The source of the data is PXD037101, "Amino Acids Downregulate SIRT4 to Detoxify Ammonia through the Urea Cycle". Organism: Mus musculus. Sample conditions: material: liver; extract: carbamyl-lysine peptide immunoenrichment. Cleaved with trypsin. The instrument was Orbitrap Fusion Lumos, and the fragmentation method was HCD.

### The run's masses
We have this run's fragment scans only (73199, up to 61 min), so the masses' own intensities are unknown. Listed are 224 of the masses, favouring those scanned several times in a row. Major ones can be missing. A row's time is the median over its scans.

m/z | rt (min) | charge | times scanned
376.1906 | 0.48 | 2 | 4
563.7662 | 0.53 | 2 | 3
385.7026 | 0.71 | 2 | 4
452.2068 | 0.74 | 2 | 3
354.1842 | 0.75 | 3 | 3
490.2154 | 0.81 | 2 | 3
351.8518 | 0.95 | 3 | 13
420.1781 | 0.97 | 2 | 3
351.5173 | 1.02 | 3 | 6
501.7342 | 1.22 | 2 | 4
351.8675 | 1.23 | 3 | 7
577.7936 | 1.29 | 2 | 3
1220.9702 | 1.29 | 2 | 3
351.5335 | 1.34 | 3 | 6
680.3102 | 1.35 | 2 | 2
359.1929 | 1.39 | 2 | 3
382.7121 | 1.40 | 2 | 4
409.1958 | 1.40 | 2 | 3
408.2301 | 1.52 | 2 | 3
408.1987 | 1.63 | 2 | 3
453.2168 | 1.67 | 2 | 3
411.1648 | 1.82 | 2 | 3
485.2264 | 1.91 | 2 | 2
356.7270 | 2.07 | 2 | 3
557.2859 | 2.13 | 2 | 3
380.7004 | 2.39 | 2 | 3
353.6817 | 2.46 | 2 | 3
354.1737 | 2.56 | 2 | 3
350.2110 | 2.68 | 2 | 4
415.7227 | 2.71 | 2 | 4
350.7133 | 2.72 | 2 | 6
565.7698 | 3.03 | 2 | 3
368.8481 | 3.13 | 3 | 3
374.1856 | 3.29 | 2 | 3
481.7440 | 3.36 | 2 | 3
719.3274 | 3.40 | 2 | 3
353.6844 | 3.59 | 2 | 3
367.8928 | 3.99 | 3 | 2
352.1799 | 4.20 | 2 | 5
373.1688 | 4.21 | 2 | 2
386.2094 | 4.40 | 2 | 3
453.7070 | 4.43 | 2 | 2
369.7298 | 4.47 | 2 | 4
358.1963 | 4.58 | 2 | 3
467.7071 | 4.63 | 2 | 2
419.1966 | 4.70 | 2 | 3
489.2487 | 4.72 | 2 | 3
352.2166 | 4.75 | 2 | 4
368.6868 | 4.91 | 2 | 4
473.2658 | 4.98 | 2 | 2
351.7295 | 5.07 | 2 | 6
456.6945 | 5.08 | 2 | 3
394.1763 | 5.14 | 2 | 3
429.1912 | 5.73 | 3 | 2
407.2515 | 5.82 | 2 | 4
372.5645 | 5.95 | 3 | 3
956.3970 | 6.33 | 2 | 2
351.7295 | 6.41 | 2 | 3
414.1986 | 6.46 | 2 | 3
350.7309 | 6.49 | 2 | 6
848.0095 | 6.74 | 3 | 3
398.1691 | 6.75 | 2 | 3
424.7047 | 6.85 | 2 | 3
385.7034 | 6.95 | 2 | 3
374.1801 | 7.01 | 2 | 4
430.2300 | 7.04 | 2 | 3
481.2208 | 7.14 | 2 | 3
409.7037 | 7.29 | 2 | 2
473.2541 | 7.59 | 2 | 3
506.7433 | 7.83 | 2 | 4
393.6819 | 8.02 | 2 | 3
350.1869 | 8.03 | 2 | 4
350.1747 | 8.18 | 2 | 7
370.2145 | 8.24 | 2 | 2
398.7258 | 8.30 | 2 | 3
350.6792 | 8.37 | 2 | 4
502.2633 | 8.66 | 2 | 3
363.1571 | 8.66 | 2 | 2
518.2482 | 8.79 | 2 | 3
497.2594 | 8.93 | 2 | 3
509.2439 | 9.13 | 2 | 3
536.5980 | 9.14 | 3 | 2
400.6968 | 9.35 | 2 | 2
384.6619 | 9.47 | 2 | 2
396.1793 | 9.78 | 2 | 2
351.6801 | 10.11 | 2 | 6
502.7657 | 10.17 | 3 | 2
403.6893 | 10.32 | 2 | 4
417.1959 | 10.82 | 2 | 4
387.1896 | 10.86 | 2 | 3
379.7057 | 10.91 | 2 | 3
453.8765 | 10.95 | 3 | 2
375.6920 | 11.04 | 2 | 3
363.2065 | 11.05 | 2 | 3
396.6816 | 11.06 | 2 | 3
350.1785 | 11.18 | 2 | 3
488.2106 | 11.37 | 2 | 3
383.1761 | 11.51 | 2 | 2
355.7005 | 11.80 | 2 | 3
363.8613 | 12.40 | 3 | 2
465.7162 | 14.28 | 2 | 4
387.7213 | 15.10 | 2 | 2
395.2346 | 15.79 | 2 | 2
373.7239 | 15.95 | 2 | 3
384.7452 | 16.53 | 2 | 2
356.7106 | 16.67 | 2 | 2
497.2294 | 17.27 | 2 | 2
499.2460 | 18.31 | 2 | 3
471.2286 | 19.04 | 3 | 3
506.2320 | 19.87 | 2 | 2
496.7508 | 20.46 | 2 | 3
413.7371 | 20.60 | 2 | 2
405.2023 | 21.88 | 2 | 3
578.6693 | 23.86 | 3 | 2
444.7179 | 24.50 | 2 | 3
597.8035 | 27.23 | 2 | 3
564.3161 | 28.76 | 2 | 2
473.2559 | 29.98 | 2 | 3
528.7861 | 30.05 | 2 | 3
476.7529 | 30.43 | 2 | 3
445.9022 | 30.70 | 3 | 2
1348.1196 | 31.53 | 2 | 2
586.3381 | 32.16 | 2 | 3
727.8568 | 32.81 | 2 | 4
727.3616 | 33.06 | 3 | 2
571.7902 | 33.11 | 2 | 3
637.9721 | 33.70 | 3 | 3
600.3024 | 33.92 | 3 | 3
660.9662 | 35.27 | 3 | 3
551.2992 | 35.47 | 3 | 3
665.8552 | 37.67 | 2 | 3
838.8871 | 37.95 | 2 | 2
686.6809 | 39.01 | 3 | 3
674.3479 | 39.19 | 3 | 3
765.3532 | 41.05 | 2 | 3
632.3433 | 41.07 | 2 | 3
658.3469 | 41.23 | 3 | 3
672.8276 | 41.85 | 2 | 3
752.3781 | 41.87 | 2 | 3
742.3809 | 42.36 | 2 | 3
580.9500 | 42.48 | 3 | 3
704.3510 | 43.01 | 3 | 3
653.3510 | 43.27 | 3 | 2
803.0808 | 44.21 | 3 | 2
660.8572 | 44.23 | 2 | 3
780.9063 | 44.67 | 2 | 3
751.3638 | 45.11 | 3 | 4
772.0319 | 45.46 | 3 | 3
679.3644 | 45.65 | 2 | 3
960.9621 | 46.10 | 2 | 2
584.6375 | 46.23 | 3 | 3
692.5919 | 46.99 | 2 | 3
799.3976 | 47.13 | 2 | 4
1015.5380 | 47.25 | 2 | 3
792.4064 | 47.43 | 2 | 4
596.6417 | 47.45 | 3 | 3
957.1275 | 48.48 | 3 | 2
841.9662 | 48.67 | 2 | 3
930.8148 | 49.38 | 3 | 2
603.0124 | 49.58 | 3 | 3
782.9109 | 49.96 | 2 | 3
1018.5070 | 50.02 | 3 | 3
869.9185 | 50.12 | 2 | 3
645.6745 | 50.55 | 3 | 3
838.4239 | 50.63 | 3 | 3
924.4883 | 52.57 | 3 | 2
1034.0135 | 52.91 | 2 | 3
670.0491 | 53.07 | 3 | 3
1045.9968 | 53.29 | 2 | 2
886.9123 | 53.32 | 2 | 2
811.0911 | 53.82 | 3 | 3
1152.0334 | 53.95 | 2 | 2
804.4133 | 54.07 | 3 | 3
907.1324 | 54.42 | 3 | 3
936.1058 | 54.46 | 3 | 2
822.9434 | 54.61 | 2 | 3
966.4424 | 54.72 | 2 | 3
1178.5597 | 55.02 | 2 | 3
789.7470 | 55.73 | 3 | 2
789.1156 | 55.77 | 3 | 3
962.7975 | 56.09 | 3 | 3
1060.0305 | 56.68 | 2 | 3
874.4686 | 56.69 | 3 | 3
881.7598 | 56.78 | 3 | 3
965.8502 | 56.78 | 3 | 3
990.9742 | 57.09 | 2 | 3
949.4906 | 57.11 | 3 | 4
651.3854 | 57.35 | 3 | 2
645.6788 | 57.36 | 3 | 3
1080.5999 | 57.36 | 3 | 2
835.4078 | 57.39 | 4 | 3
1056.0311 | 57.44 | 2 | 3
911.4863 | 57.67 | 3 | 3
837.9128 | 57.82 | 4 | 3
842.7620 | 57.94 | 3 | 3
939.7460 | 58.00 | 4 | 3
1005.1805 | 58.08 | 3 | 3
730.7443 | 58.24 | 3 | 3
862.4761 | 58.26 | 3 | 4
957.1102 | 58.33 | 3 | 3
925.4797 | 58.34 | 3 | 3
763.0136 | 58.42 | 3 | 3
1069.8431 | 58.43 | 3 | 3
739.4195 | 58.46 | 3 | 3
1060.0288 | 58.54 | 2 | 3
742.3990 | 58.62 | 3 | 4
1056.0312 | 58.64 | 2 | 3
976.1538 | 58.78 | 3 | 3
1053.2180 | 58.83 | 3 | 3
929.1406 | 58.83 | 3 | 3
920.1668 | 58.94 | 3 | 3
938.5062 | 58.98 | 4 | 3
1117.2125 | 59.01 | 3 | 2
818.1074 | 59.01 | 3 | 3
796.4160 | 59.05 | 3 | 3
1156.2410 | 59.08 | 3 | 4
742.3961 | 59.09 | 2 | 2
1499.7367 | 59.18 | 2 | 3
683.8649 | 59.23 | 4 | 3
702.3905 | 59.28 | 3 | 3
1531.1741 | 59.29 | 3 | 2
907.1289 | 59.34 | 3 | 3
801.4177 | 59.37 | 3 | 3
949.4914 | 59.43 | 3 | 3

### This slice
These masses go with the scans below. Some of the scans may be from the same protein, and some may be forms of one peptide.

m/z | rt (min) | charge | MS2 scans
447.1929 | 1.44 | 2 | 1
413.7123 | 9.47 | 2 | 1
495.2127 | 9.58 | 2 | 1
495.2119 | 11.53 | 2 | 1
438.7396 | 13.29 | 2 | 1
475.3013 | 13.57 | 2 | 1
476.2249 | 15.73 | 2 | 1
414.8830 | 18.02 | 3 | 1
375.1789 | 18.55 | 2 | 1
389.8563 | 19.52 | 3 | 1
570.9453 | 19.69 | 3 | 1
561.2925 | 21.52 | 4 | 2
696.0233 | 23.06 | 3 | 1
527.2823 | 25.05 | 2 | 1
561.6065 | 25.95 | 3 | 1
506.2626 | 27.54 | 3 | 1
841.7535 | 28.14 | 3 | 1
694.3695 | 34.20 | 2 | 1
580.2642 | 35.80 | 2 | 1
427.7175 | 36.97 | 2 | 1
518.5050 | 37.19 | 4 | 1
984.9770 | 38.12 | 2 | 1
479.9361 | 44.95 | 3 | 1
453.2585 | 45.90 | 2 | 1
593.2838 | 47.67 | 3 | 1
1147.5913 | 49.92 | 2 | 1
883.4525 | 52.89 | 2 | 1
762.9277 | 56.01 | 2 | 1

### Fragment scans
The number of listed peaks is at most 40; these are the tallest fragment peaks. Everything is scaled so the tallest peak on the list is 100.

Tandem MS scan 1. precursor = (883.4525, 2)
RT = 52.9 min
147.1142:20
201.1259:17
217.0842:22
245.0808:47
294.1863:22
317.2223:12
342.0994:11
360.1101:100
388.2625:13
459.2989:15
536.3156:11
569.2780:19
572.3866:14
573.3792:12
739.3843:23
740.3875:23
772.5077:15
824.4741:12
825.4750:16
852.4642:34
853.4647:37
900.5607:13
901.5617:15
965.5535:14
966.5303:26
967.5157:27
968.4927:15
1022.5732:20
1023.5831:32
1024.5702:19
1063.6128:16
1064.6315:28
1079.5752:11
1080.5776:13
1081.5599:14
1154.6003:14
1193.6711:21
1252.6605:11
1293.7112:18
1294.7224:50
Top candidate: DEDITEYQSILAAAVK (confidence 0.90)
Source protein: Glutathione S-transferase kappa 1 (Gstk1, Q9DCM2)
Annotation: 147.1142: y1, 217.0842: a2, 245.0808: b2, 317.2223: y3, 342.0994: b3-H2O, 360.1101: b3, 388.2625: y4, 459.2989: y5, 572.3866: y6, 772.5077: y8, 900.5607: y9, 901.5617: y9 isotope, 1063.6128: y10, 1293.7112: y12

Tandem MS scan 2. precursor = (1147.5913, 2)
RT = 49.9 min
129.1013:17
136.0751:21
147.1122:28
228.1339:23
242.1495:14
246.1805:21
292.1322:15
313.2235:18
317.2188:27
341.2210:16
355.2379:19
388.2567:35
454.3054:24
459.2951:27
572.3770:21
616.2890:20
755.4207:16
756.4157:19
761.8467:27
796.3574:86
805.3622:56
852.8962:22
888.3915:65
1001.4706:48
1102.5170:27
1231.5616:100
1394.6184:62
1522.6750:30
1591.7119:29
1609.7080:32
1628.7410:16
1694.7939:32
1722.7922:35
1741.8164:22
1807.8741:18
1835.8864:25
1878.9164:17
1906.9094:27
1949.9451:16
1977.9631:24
Compared with scan 1, this peptide measures about 528.28 Da heavier. Recurring here: scan 1's y1, y3, y4, y5 and y6. Moved by the same mass: that scan's b3 to 888.3915 (b7 here).
Top candidate: VWSRDEDITEYQSILAAAVK (confidence 0.99)
Source protein: Glutathione S-transferase kappa 1 (Gstk1, Q9DCM2)
Annotation: 129.1013: y1-H2O, 136.0751: immonium Y, 147.1122: y1, 242.1495: internal-AAV, 246.1805: y2, 292.1322: internal-YQ, 317.2188: y3, 388.2567: y4, 459.2951: y5, 572.3770: y6, 616.2890: b10++, 761.8467: b12++, 796.3574: b13-H2O++, 805.3622: b13++, 852.8962: b14-H2O++, 888.3915: b7, 1001.4706: b8, 1102.5170: b9, 1231.5616: b10, 1394.6184: b11, 1522.6750: b12, 1591.7119: b13-H2O, 1609.7080: b13, 1694.7939: a14, 1722.7922: b14, 1835.8864: b15, 1878.9164: a16, 1906.9094: b16, 1977.9631: b17

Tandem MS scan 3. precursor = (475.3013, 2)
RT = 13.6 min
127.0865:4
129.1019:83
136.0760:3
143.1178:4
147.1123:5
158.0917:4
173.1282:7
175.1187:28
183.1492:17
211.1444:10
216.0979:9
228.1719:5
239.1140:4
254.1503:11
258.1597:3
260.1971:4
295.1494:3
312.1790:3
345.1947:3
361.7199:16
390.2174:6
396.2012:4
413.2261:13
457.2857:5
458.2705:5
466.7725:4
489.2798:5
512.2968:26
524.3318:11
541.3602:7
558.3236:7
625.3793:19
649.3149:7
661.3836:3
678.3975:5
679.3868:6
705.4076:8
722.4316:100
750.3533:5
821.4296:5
Top candidate: KVPPQKPR (confidence 0.85) or none of these (confidence 0.15)
Source protein: Neuronal tyrosine-phosphorylated phosphoinositide-3-kinase adapter 1 (Nyap1, Q6PFX7)
Annotation: 158.0917: y1-NH3, 175.1187: y1, 211.1444: b2-NH3, 228.1719: b2, 361.7199: y6++, 625.3793: y5, 705.4076: y6-NH3, 722.4316: y6

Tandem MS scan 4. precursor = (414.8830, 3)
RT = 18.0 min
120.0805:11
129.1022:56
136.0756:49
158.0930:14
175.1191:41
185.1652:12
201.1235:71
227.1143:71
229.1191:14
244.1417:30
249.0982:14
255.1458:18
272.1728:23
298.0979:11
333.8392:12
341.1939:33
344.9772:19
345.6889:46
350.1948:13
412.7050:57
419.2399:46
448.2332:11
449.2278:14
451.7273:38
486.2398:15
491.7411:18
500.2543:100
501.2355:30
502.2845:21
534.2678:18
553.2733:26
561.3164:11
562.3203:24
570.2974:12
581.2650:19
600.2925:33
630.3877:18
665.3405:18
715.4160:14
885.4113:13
Top candidate: SRPPDRDFPR (confidence 0.99)
Source protein: Serine hydrolase BPHL (Bphl, Q8R164)
Annotation: 120.0805: immonium F, 158.0930: y1-NH3, 175.1191: y1, 227.1143: b2-NH3, 244.1417: b2, 255.1458: y2-NH3, 272.1728: y2, 333.8392: y8+++, 341.1939: b3, 345.6889: y5++, 412.7050: b7++, 419.2399: y3, 451.7273: y7++, 486.2398: b8++, 491.7411: y8-NH3++, 500.2543: y8++, 534.2678: y4, 553.2733: b5, 581.2650: internal-PPDRD

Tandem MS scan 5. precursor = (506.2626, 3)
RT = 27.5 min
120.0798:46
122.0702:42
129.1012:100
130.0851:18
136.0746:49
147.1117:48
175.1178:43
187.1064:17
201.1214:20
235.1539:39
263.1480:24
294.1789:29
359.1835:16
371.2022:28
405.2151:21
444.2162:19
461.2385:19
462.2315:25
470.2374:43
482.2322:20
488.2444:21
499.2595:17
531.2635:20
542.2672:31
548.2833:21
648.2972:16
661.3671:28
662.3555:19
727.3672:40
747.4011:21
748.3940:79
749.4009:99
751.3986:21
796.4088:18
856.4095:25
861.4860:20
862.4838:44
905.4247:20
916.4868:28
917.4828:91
Top candidate: KANFSLEDIQHSK (confidence 0.99)
Source protein: 3-keto-steroid reductase/17-beta-hydroxysteroid dehydrogenase 7 (Hsd17b7, O88736)
Annotation: 120.0798: immonium F, 129.1012: y1-H2O, 130.0851: y1-NH3, 147.1117: y1, 371.2022: y3, 444.2162: b4-NH3, 462.2315: internal-NFSL, 482.2322: y4-NH3, 499.2595: y4, 548.2833: b5, 661.3671: b6, 727.3672: y6, 856.4095: y7, 905.4247: b8

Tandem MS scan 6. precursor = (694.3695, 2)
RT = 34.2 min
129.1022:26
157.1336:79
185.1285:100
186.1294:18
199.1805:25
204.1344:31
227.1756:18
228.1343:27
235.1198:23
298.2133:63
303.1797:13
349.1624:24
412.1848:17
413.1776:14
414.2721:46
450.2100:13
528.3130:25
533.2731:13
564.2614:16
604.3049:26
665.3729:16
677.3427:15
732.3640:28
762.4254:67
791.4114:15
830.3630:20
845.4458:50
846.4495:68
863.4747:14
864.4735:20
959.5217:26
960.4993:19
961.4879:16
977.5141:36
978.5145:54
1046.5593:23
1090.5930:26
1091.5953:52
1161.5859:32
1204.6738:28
Top candidate: no confident match

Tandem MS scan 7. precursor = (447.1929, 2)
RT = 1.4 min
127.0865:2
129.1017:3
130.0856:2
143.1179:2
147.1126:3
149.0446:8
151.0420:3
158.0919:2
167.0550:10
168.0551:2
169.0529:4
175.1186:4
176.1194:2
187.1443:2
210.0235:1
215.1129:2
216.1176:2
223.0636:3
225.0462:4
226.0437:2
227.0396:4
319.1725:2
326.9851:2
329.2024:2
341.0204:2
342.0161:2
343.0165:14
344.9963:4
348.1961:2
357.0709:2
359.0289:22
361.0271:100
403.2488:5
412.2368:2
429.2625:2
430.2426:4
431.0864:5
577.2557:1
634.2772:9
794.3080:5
Top candidate: VC(+57.02)GEEGSR (confidence 0.90)
Source protein: Epidermal growth factor receptor kinase substrate 8-like protein 2 (Eps8l2, Q99K30)
Annotation: 158.0919: y1-NH3, 175.1186: y1, 319.1725: y3, 577.2557: y5, 634.2772: y6, 794.3080: y7

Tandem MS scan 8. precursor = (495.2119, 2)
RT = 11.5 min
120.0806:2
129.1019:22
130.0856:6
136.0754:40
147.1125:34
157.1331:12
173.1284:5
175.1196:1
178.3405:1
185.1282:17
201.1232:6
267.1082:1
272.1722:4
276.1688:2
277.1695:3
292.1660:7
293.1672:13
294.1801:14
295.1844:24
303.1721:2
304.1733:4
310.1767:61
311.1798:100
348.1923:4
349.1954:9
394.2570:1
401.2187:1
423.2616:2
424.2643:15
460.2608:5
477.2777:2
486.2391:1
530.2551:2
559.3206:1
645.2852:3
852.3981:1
Top candidate: ESQDEEPR (confidence 0.90)
Source protein: Epidermal growth factor receptor kinase substrate 8-like protein 2 (Eps8l2, Q99K30)
Annotation: 175.1196: y1, 272.1722: y2, 401.2187: y3, 530.2551: y4, 645.2852: y5

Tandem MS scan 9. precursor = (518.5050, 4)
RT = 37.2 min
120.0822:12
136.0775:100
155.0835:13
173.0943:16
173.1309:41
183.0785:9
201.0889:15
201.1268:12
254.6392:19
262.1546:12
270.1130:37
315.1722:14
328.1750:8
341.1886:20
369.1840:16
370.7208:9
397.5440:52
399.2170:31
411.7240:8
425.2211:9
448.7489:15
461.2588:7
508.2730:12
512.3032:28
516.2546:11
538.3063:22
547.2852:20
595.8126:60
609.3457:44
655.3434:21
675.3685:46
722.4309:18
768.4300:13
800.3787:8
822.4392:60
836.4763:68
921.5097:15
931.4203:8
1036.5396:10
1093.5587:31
Top candidate: HRVDFLQLMMNSHNNSK (confidence 0.85) or none of these (confidence 0.15)
Source protein: Cytochrome P450 3A11 (Cyp3a11, Q64459)
Annotation: 120.0822: immonium F, 254.6392: b4++, 328.1750: b5++, 448.7489: b7++, 508.2730: b4, 655.3434: b5, 768.4300: b6, 800.3787: y7, 931.4203: y8
Likely co-fragmented peptide: SINLALSYR (2+, m/z 518.79): 201.1268: b2, 315.1722: b3, 425.2211: y3, 538.3063: y4, 609.3457: y5, 722.4309: y6, 836.4763: y7

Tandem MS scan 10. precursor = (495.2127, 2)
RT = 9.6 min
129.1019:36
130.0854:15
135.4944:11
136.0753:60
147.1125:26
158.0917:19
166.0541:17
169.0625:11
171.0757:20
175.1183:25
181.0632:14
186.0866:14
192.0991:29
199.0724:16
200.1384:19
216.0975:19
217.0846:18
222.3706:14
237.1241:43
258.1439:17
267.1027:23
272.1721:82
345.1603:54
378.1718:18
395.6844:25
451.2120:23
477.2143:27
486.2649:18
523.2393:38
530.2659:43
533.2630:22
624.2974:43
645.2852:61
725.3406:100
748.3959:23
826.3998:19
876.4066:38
Same precursor as scan 8, but 2 min earlier. Shared peaks include scan 8's y1, y2, y4 and y5.
Top candidate: ESQDEEPR (confidence 0.98)
Source protein: Epidermal growth factor receptor kinase substrate 8-like protein 2 (Eps8l2, Q99K30)
Annotation: 158.0917: y1-NH3, 175.1183: y1, 199.0724: b2-H2O, 217.0846: b2, 272.1721: y2, 378.1718: y6-H2O++, 530.2659: y4, 645.2852: y5

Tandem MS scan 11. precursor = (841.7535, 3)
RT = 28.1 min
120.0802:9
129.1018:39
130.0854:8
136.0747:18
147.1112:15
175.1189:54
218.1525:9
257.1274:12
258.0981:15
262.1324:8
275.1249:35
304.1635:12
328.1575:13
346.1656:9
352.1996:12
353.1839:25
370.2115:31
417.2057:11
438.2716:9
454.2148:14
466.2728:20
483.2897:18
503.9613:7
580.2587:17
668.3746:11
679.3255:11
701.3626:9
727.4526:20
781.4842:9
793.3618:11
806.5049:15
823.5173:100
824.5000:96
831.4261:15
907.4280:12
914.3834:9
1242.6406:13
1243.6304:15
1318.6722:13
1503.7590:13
Top candidate: HHAAYVNNLNATEEKYHEALAK (confidence 0.99)
Source protein: Superoxide dismutase [Mn], mitochondrial (Sod2, P09671)
Annotation: 129.1018: y1-H2O, 130.0854: y1-NH3, 136.0747: immonium Y, 147.1112: y1, 218.1525: y2, 275.1249: b2, 328.1575: b3-H2O, 346.1656: b3, 417.2057: b4, 454.2148: b8++, 580.2587: b5, 668.3746: y6, 679.3255: b6, 793.3618: b7, 831.4261: y7, 907.4280: b8, 1318.6722: y11, 1503.7590: y13

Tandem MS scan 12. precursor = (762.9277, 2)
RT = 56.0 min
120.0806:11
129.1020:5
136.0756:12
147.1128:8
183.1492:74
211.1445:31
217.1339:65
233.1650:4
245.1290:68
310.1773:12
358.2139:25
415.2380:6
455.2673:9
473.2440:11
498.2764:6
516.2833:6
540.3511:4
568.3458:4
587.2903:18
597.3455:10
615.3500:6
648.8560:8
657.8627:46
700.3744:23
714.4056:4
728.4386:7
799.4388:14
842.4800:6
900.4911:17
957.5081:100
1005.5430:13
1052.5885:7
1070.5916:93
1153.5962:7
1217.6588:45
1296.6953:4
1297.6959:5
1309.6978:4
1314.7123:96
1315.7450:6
Top candidate: PLPFLGTVLNYYK (confidence 0.99)
Source protein: Cytochrome P450 3A11 (Cyp3a11, Q64459) (or a close relative)
Annotation: 120.0806: immonium F, 129.1020: y1-H2O, 136.0756: immonium Y, 147.1128: y1, 183.1492: a2, 211.1445: b2, 217.1339: internal-PF-CO, 245.1290: internal-PF, 310.1773: y2, 358.2139: internal-LPF, 415.2380: internal-PFLG, 455.2673: b4, 473.2440: y3, 516.2833: internal-PFLGT, 568.3458: b5, 587.2903: y4, 615.3500: internal-PFLGTV, 648.8560: y11-H2O++, 657.8627: y11++, 700.3744: y5, 714.4056: y12++, 799.4388: y6, 900.4911: y7, 957.5081: y8, 1052.5885: y9-H2O, 1070.5916: y9, 1217.6588: y10, 1296.6953: y11-H2O, 1297.6959: y11-NH3, 1314.7123: y11

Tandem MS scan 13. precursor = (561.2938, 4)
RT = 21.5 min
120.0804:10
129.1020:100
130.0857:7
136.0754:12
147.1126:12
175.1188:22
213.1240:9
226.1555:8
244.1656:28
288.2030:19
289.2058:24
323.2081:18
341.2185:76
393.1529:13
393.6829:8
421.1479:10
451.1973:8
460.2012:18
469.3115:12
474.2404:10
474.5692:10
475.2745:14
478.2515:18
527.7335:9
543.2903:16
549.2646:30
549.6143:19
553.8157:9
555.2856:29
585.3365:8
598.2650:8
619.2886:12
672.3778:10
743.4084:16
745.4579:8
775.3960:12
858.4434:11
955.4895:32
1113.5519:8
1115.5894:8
Top candidate: AKPSPEHAPTISAPDASGPQKR (confidence 0.90)
Source protein: Peroxisomal biogenesis factor 19 (Pex19, Q8VCI5)
Annotation: 175.1188: y1, 478.2515: y9++, 585.3365: y5, 672.3778: y6, 743.4084: y7, 858.4434: y8, 955.4895: y9, 1113.5519: y11

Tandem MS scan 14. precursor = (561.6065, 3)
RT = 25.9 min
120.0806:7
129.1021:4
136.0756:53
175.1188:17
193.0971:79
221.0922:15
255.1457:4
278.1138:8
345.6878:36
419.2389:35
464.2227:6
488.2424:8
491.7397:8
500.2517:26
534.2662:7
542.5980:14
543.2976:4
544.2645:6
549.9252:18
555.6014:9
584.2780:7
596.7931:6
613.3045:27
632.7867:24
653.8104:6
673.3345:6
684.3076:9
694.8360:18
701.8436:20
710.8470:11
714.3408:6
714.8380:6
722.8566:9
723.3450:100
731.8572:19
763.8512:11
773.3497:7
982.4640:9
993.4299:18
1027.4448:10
Compared with scan 4, the neutral mass is about 440.17 Da heavier. The peaks in common include that scan's y1, y3, y4, y5++ and y8++. Shifted by that mass, divided by the ion's charge: scan 4's b2 to 684.3076 (b6 here), b5 to 993.4299 (b9 here), b7++ to 632.7867 (b11++ here).
Top candidate: GYGYSRPPDRDFPR (confidence 0.99)
Source protein: Serine hydrolase BPHL (Bphl, Q8R164)
Annotation: 120.0806: immonium F, 136.0756: immonium Y, 175.1188: y1, 193.0971: a2, 221.0922: b2, 255.1457: y2-NH3, 278.1138: b3, 345.6878: y5++, 419.2389: y3, 464.2227: internal-GYSR, 488.2424: y12+++, 491.7397: y8-NH3++, 500.2517: y8++, 534.2662: y4, 542.5980: y13+++, 555.6014: precursor-H2O+++, 613.3045: y10-NH3++, 632.7867: b11++, 673.3345: y5-NH3, 684.3076: b6, 694.8360: y11-NH3++, 722.8566: y12-H2O++, 723.3450: y12-NH3++, 731.8572: y12++, 982.4640: y8-NH3, 993.4299: b9

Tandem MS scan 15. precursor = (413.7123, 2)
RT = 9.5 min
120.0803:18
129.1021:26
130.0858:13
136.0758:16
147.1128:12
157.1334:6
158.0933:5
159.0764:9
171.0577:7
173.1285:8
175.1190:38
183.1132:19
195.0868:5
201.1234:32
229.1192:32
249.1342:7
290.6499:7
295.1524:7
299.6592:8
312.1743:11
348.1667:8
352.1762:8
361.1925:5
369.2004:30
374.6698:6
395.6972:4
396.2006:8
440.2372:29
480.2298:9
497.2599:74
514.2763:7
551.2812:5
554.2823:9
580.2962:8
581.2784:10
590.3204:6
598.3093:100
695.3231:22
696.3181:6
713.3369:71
Top candidate: LDTGAGHR (confidence 0.99)
Source protein: 2-aminoethanethiol dioxygenase (Ado, Q6PDY2)
Annotation: 158.0933: y1-NH3, 159.0764: internal-TG, 175.1190: y1, 195.0868: internal-GH, 201.1234: a2, 229.1192: b2, 249.1342: y5++, 290.6499: y6-H2O++, 295.1524: y2-NH3, 299.6592: y6++, 312.1743: y2, 348.1667: y7-H2O++, 352.1762: y3-NH3, 369.2004: y3, 440.2372: y4, 480.2298: y5-NH3, 497.2599: y5, 580.2962: y6-H2O, 581.2784: y6-NH3, 598.3093: y6, 695.3231: y7-H2O, 696.3181: y7-NH3, 713.3369: y7

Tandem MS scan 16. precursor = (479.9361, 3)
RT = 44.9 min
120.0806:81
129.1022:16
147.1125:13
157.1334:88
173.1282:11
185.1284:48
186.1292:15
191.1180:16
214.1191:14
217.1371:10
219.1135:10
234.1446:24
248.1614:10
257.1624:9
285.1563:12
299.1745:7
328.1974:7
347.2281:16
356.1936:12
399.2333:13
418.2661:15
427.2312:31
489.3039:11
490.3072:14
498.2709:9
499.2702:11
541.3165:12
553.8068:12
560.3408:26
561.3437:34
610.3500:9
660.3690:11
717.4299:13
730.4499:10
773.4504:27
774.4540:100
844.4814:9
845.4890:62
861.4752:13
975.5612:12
Top candidate: none found

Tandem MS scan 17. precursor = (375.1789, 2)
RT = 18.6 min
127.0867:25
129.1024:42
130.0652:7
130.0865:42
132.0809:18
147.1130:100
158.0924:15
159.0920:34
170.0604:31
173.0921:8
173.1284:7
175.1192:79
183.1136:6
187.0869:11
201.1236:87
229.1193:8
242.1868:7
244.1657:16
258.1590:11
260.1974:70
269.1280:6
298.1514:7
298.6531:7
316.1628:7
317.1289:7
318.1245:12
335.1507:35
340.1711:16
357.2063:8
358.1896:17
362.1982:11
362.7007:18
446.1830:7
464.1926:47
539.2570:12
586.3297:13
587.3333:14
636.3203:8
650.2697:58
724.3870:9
Top candidate: no reliable match

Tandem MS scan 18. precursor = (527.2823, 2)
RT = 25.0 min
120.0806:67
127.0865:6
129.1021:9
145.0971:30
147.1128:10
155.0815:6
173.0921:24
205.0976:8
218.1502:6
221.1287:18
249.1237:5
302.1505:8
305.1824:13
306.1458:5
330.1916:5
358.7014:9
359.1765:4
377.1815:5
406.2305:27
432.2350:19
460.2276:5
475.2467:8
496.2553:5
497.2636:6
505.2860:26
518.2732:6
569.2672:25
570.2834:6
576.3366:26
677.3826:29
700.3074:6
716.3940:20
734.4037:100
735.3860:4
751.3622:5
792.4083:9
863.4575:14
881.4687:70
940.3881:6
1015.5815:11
Top candidate: ATFGTAVTSAK (confidence 0.99)
Source protein: Serine hydrolase BPHL (Bphl, Q8R164)
Annotation: 120.0806: immonium F, 129.1021: y1-H2O, 145.0971: a2, 147.1128: y1, 155.0815: b2-H2O, 173.0921: b2, 205.0976: internal-FG, 218.1502: y2, 221.1287: internal-TF-CO, 249.1237: internal-TF, 302.1505: b3-H2O, 305.1824: y3, 306.1458: internal-TFG, 330.1916: y7-H2O++, 358.7014: y8-H2O++, 377.1815: b4, 406.2305: y4, 432.2350: y9-H2O++, 518.2732: precursor-H2O++, 576.3366: y6, 677.3826: y7, 716.3940: y8-H2O, 734.4037: y8, 863.4575: y9-H2O, 881.4687: y9

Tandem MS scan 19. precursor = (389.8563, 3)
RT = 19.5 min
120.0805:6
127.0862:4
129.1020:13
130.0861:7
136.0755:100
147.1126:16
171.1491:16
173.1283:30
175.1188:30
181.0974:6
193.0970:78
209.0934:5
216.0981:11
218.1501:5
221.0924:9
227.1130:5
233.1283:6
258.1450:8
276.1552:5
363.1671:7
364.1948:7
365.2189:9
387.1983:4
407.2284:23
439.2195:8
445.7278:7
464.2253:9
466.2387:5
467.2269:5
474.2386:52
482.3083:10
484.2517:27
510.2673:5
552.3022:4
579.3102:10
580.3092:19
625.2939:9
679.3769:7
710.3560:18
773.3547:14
Against scan 14, the neutral mass is about 515.25 Da lighter. The peaks in common include scan 14's b2 and y1. Shifted by that mass, divided by the ion's charge: scan 14's y12++ to 474.2386 (y8++ here).
Top candidate: GYGYSRPPDR (confidence 0.99)
Source protein: Serine hydrolase BPHL (Bphl, Q8R164)
Annotation: 136.0755: immonium Y, 175.1188: y1, 193.0970: a2, 221.0924: b2, 364.1948: y6++, 387.1983: y3, 445.7278: y7++, 464.2253: internal-GYSR, 466.2387: y4-H2O, 467.2269: y4-NH3, 474.2386: y8++, 484.2517: y4, 710.3560: y6-NH3

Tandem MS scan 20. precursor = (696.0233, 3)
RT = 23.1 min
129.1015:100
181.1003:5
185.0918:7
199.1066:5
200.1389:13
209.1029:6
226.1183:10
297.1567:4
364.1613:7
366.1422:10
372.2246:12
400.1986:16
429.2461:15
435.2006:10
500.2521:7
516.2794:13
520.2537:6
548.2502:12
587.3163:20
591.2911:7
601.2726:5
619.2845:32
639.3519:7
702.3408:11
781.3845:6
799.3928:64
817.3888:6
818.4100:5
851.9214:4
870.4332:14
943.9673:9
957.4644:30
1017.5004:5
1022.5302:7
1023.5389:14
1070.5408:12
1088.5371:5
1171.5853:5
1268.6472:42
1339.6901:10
Relative to scan 13, the neutral mass is about 156.10 Da lighter. Shifted by that mass: scan 13's y5 to 429.2461 (y4 here), y6 to 516.2794 (y5 here), y7 to 587.3163 (y6 here), y8 to 702.3408 (y7 here), y9 to 799.3928 (y8 here).
Top candidate: AKPSPEHAPTISAPDASGPQK (confidence 0.99)
Source protein: Peroxisomal biogenesis factor 19 (Pex19, Q8VCI5)
Annotation: 129.1015: y1-H2O, 185.0918: internal-PS, 199.1066: internal-PT, 200.1389: b2, 209.1029: internal-HA, 226.1183: internal-PQ, 364.1613: internal-PEH, 372.2246: y3, 400.1986: y8++, 429.2461: y4, 435.2006: internal-PEHA, 500.2521: b10-NH3++, 516.2794: y5, 548.2502: internal-PSPEH, 587.3163: y6, 619.2845: internal-PSPEHA, 702.3408: y7, 781.3845: y8-H2O, 799.3928: y8, 818.4100: b8, 851.9214: y17++, 870.4332: y9, 943.9673: y19++, 957.4644: y10, 1070.5408: y11, 1171.5853: y12, 1268.6472: y13, 1339.6901: y14

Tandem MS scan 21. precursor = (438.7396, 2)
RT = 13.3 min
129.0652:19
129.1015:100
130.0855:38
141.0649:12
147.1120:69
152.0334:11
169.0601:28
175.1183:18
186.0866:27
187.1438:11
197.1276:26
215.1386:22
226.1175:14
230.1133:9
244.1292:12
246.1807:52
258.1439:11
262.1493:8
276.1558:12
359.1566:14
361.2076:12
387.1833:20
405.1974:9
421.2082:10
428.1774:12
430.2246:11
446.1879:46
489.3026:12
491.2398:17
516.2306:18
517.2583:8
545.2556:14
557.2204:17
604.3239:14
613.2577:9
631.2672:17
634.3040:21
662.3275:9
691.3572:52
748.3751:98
Top candidate: KGSINAMR (confidence 0.99)
Source protein: Glutathione S-transferase kappa 1 (Gstk1, Q9DCM2)
Annotation: 175.1183: y1, 258.1439: internal-GSI, 430.2246: precursor-NH3++, 491.2398: y4, 604.3239: y5, 691.3572: y6, 748.3751: y7

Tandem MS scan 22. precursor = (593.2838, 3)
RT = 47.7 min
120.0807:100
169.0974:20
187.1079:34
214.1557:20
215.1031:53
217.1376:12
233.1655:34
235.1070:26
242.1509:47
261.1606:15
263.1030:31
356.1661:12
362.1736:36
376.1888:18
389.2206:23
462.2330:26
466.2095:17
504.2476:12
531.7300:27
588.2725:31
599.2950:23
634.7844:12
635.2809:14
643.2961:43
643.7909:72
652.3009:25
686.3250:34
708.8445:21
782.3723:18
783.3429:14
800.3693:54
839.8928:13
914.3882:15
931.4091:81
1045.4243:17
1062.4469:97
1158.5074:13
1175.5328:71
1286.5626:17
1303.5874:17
Relative to scan 9, the neutral mass is about 293.16 Da lighter. Recurring here: scan 9's y7 and y8. Moved by the same mass: that scan's b5 to 362.1736 (b3 here).
Top candidate: VDFLQLMMNSHNNSK (confidence 0.99)
Source protein: Cytochrome P450 3A11 (Cyp3a11, Q64459)
Annotation: 120.0807: immonium F, 187.1079: a2, 214.1557: internal-LQ-CO, 215.1031: b2, 233.1655: internal-FL-CO, 235.1070: internal-DF-CO, 242.1509: internal-LQ, 261.1606: internal-FL, 263.1030: internal-DF, 362.1736: b3, 376.1888: internal-DFL, 389.2206: internal-FLQ, 462.2330: y4, 466.2095: y8++, 504.2476: internal-DFLQ, 531.7300: y9++, 588.2725: y10++, 599.2950: y5, 643.2961: y11-H2O++, 643.7909: y11-NH3++, 652.3009: y11++, 686.3250: y6, 708.8445: y12++, 782.3723: y13++, 783.3429: y7-NH3, 800.3693: y7, 839.8928: y14++, 914.3882: y8-NH3, 931.4091: y8, 1045.4243: y9-NH3, 1062.4469: y9, 1158.5074: y10-NH3, 1175.5328: y10, 1286.5626: y11-NH3, 1303.5874: y11

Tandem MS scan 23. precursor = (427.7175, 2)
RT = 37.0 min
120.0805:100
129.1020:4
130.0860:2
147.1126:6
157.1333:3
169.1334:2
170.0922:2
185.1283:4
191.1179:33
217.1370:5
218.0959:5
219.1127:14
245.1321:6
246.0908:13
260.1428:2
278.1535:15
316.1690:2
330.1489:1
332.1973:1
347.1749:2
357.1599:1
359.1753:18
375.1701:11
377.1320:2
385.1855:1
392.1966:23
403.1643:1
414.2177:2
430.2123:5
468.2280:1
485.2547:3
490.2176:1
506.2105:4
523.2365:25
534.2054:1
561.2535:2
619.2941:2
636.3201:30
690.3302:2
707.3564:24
Top candidate: FALMNMK (confidence 0.99)
Source protein: Cytochrome P450 3A11 (Cyp3a11, Q64459) (or a close relative)
Annotation: 120.0805: immonium F, 129.1020: y1-H2O, 130.0860: y1-NH3, 147.1126: y1, 157.1333: internal-AL-CO, 185.1283: internal-AL, 191.1179: a2, 217.1370: internal-LM-CO, 218.0959: internal-MN-CO, 219.1127: b2, 245.1321: internal-LM, 246.0908: internal-MN, 260.1428: y2-H2O, 278.1535: y2, 316.1690: internal-ALM, 332.1973: b3, 359.1753: internal-LMN, 375.1701: y3-NH3, 377.1320: internal-MNM, 392.1966: y3, 430.2123: internal-ALMN, 490.2176: internal-LMNM, 506.2105: y4-NH3, 523.2365: y4, 619.2941: y5-NH3, 636.3201: y5, 690.3302: y6-NH3, 707.3564: y6

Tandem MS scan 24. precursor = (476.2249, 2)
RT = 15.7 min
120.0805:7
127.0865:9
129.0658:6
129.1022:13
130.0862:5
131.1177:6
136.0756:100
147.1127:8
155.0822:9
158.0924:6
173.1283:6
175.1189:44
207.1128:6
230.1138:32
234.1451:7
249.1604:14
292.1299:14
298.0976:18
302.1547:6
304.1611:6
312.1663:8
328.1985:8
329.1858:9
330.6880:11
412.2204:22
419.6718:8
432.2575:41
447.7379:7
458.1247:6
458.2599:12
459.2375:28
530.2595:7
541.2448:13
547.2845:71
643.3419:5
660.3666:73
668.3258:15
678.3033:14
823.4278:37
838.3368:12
Top candidate: GPEPYSSSK (confidence 0.99)
Source protein: 3-keto-steroid reductase/17-beta-hydroxysteroid dehydrogenase 7 (Hsd17b7, O88736)
Annotation: 127.0865: a2, 129.1022: y1-H2O, 130.0862: y1-NH3, 136.0756: immonium Y, 147.1127: y1, 155.0822: b2, 234.1451: y2, 668.3258: y6

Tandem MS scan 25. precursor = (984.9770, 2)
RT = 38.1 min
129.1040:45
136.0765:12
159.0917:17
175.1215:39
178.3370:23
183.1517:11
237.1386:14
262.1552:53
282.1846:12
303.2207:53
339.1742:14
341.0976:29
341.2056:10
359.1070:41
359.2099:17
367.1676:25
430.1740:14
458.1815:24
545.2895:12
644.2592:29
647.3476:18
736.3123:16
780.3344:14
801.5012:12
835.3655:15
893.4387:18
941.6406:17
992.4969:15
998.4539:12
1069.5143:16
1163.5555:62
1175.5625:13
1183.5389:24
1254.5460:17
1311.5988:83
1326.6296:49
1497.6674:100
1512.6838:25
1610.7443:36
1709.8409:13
Top candidate: KMVIWGANAYVTEEDSR (confidence 0.99)
Source protein: Serine hydrolase BPHL (Bphl, Q8R164)
Annotation: 136.0765: immonium Y, 159.0917: immonium W, 175.1215: y1, 262.1552: y2, 341.2056: b3-H2O, 359.2099: b3, 736.3123: y6, 835.3655: y7, 998.4539: y8, 1183.5389: y10, 1254.5460: y11, 1311.5988: y12, 1497.6674: y13, 1610.7443: y14, 1709.8409: y15

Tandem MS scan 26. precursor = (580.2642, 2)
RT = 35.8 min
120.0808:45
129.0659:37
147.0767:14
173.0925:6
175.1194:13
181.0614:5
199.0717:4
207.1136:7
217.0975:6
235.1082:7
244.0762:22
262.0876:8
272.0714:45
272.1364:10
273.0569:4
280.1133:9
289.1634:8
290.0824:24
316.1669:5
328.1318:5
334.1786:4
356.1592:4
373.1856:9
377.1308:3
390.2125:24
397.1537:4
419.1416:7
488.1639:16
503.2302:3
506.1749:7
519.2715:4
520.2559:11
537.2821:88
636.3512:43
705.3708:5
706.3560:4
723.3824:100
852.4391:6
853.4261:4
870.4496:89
Top candidate: EC(+57.02)FSVFTNR (confidence 0.99)
Source protein: Cytochrome P450 3A11 (Cyp3a11, Q64459) (or a close relative)
Annotation: 120.0808: immonium F, 175.1194: y1, 207.1136: internal-FS-CO, 217.0975: internal-FS-H2O, 235.1082: internal-FS, 262.0876: a2, 272.0714: b2-H2O, 272.1364: y2-NH3, 289.1634: y2, 290.0824: b2, 316.1669: internal-FSV-H2O, 334.1786: internal-FSV, 373.1856: y3-NH3, 390.2125: y3, 419.1416: b3-H2O, 506.1749: b4-H2O, 519.2715: y4-H2O, 520.2559: y4-NH3, 537.2821: y4, 636.3512: y5, 705.3708: y6-H2O, 706.3560: y6-NH3, 723.3824: y6, 852.4391: y7-H2O, 853.4261: y7-NH3, 870.4496: y7

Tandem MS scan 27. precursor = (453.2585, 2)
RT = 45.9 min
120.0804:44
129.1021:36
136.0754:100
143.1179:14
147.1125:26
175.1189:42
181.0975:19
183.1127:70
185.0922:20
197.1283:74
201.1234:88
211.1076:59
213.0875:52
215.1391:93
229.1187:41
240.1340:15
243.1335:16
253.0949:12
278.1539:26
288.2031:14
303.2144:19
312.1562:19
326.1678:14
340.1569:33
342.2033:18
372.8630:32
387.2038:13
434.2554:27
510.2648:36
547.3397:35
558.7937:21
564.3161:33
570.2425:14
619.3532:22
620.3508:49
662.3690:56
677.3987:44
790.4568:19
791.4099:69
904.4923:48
Top candidate: no confident match

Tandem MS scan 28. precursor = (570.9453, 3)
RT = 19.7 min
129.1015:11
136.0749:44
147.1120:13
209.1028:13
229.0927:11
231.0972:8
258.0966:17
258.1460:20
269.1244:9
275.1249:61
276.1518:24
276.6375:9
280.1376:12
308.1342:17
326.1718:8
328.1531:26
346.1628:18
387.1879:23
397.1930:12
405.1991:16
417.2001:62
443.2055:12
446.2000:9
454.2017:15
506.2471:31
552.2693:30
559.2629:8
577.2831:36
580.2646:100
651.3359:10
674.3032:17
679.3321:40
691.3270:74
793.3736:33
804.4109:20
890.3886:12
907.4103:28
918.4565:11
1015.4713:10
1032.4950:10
Relative to scan 11, this peptide measures about 812.42 Da lighter. The peaks in common include scan 11's b2, b3, b4, b5, b6, b7, b8 and y1. Moved by the same mass: scan 11's y11 to 506.2471 (y4 here), y13 to 691.3270 (y6 here).
Top candidate: HHAAYVNNLNATEEK (confidence 0.99)
Source protein: Superoxide dismutase [Mn], mitochondrial (Sod2, P09671)
Annotation: 129.1015: y1-H2O, 136.0749: immonium Y, 147.1120: y1, 209.1028: b4++, 229.0927: internal-NN, 231.0972: internal-TE, 258.1460: y2-H2O, 275.1249: b2, 276.1518: y2, 280.1376: y5-H2O++, 328.1531: b3-H2O, 346.1628: b3, 387.1879: y3-H2O, 397.1930: b7++, 405.1991: y3, 417.2001: b4, 443.2055: internal-HAAY, 506.2471: y4, 552.2693: a5, 577.2831: y5, 580.2646: b5, 651.3359: a6, 674.3032: y6-NH3, 679.3321: b6, 691.3270: y6, 793.3736: b7, 804.4109: y7, 890.3886: b8-NH3, 907.4103: b8, 918.4565: y8, 1015.4713: y9-NH3, 1032.4950: y9

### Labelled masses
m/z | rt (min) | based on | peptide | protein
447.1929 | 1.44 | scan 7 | VC(+57.02)GEEGSR | Eps8l2
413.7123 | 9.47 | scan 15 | LDTGAGHR | Ado
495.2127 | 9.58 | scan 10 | ESQDEEPR | Eps8l2
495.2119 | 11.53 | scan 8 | ESQDEEPR | Eps8l2
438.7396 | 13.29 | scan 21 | KGSINAMR | Gstk1
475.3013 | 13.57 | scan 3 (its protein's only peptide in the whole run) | KVPPQKPR | Nyap1 (rests on one peptide)
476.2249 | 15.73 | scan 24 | GPEPYSSSK | Hsd17b7
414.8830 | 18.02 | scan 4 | SRPPDRDFPR | Bphl
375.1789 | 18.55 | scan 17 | no label | -
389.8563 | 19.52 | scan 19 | GYGYSRPPDR | Bphl
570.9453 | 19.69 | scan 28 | HHAAYVNNLNATEEK | Sod2
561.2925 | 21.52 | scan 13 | AKPSPEHAPTISAPDASGPQKR | Pex19
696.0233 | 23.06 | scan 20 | AKPSPEHAPTISAPDASGPQK | Pex19
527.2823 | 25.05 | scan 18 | ATFGTAVTSAK | Bphl
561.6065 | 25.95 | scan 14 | GYGYSRPPDRDFPR | Bphl
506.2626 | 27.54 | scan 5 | KANFSLEDIQHSK | Hsd17b7
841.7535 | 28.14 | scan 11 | HHAAYVNNLNATEEKYHEALAK | Sod2
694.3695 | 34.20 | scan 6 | no label | -
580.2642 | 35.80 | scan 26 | EC(+57.02)FSVFTNR | Cyp3a11 (or a close relative)
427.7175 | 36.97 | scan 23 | FALMNMK | Cyp3a11 (or a close relative)
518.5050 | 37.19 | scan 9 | HRVDFLQLMMNSHNNSK | Cyp3a11
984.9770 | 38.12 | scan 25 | KMVIWGANAYVTEEDSR | Bphl
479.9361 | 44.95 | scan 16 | no label | -
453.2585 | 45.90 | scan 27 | no label | -
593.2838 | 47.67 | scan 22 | VDFLQLMMNSHNNSK | Cyp3a11
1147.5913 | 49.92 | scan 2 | VWSRDEDITEYQSILAAAVK | Gstk1
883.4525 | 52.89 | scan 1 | DEDITEYQSILAAAVK | Gstk1
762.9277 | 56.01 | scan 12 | PLPFLGTVLNYYK | Cyp3a11 (or a close relative)

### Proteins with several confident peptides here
- Scans 1, 2 and 21: 3 peptides of Glutathione S-transferase kappa 1 (Gstk1, Q9DCM2). These scans cover residues 94-101 and 125-144 of its 226 residues.
- Scans 4, 14, 18, 19 and 25: 5 peptides of Serine hydrolase BPHL (Bphl, Q8R164). These scans cover residues 33-43, 98-111 and 158-174 of its 291 residues.
- Scans 5 and 24: 2 peptides of 3-keto-steroid reductase/17-beta-hydroxysteroid dehydrogenase 7 (Hsd17b7, O88736). These scans cover residues 176-197 of its 334 residues.
- Scans 7, 8 and 10: 2 peptides of Epidermal growth factor receptor kinase substrate 8-like protein 2 (Eps8l2, Q99K30). These scans cover residues 241-248 and 672-679 of its 729 residues.
- Scans 9, 12, 22, 23 and 26: 5 peptides of Cytochrome P450 3A11 (Cyp3a11, Q64459). These scans cover residues 43-55, 97-105, 267-283 and 448-454 of its 504 residues. 3 of the peptides could also come from a close relative.
- Scans 11 and 28: 2 peptides of Superoxide dismutase [Mn], mitochondrial (Sod2, P09671). These scans cover residues 54-75 of its 222 residues.
- Scans 13 and 20: 2 peptides of Peroxisomal biogenesis factor 19 (Pex19, Q8VCI5). These scans cover residues 32-53 of its 299 residues.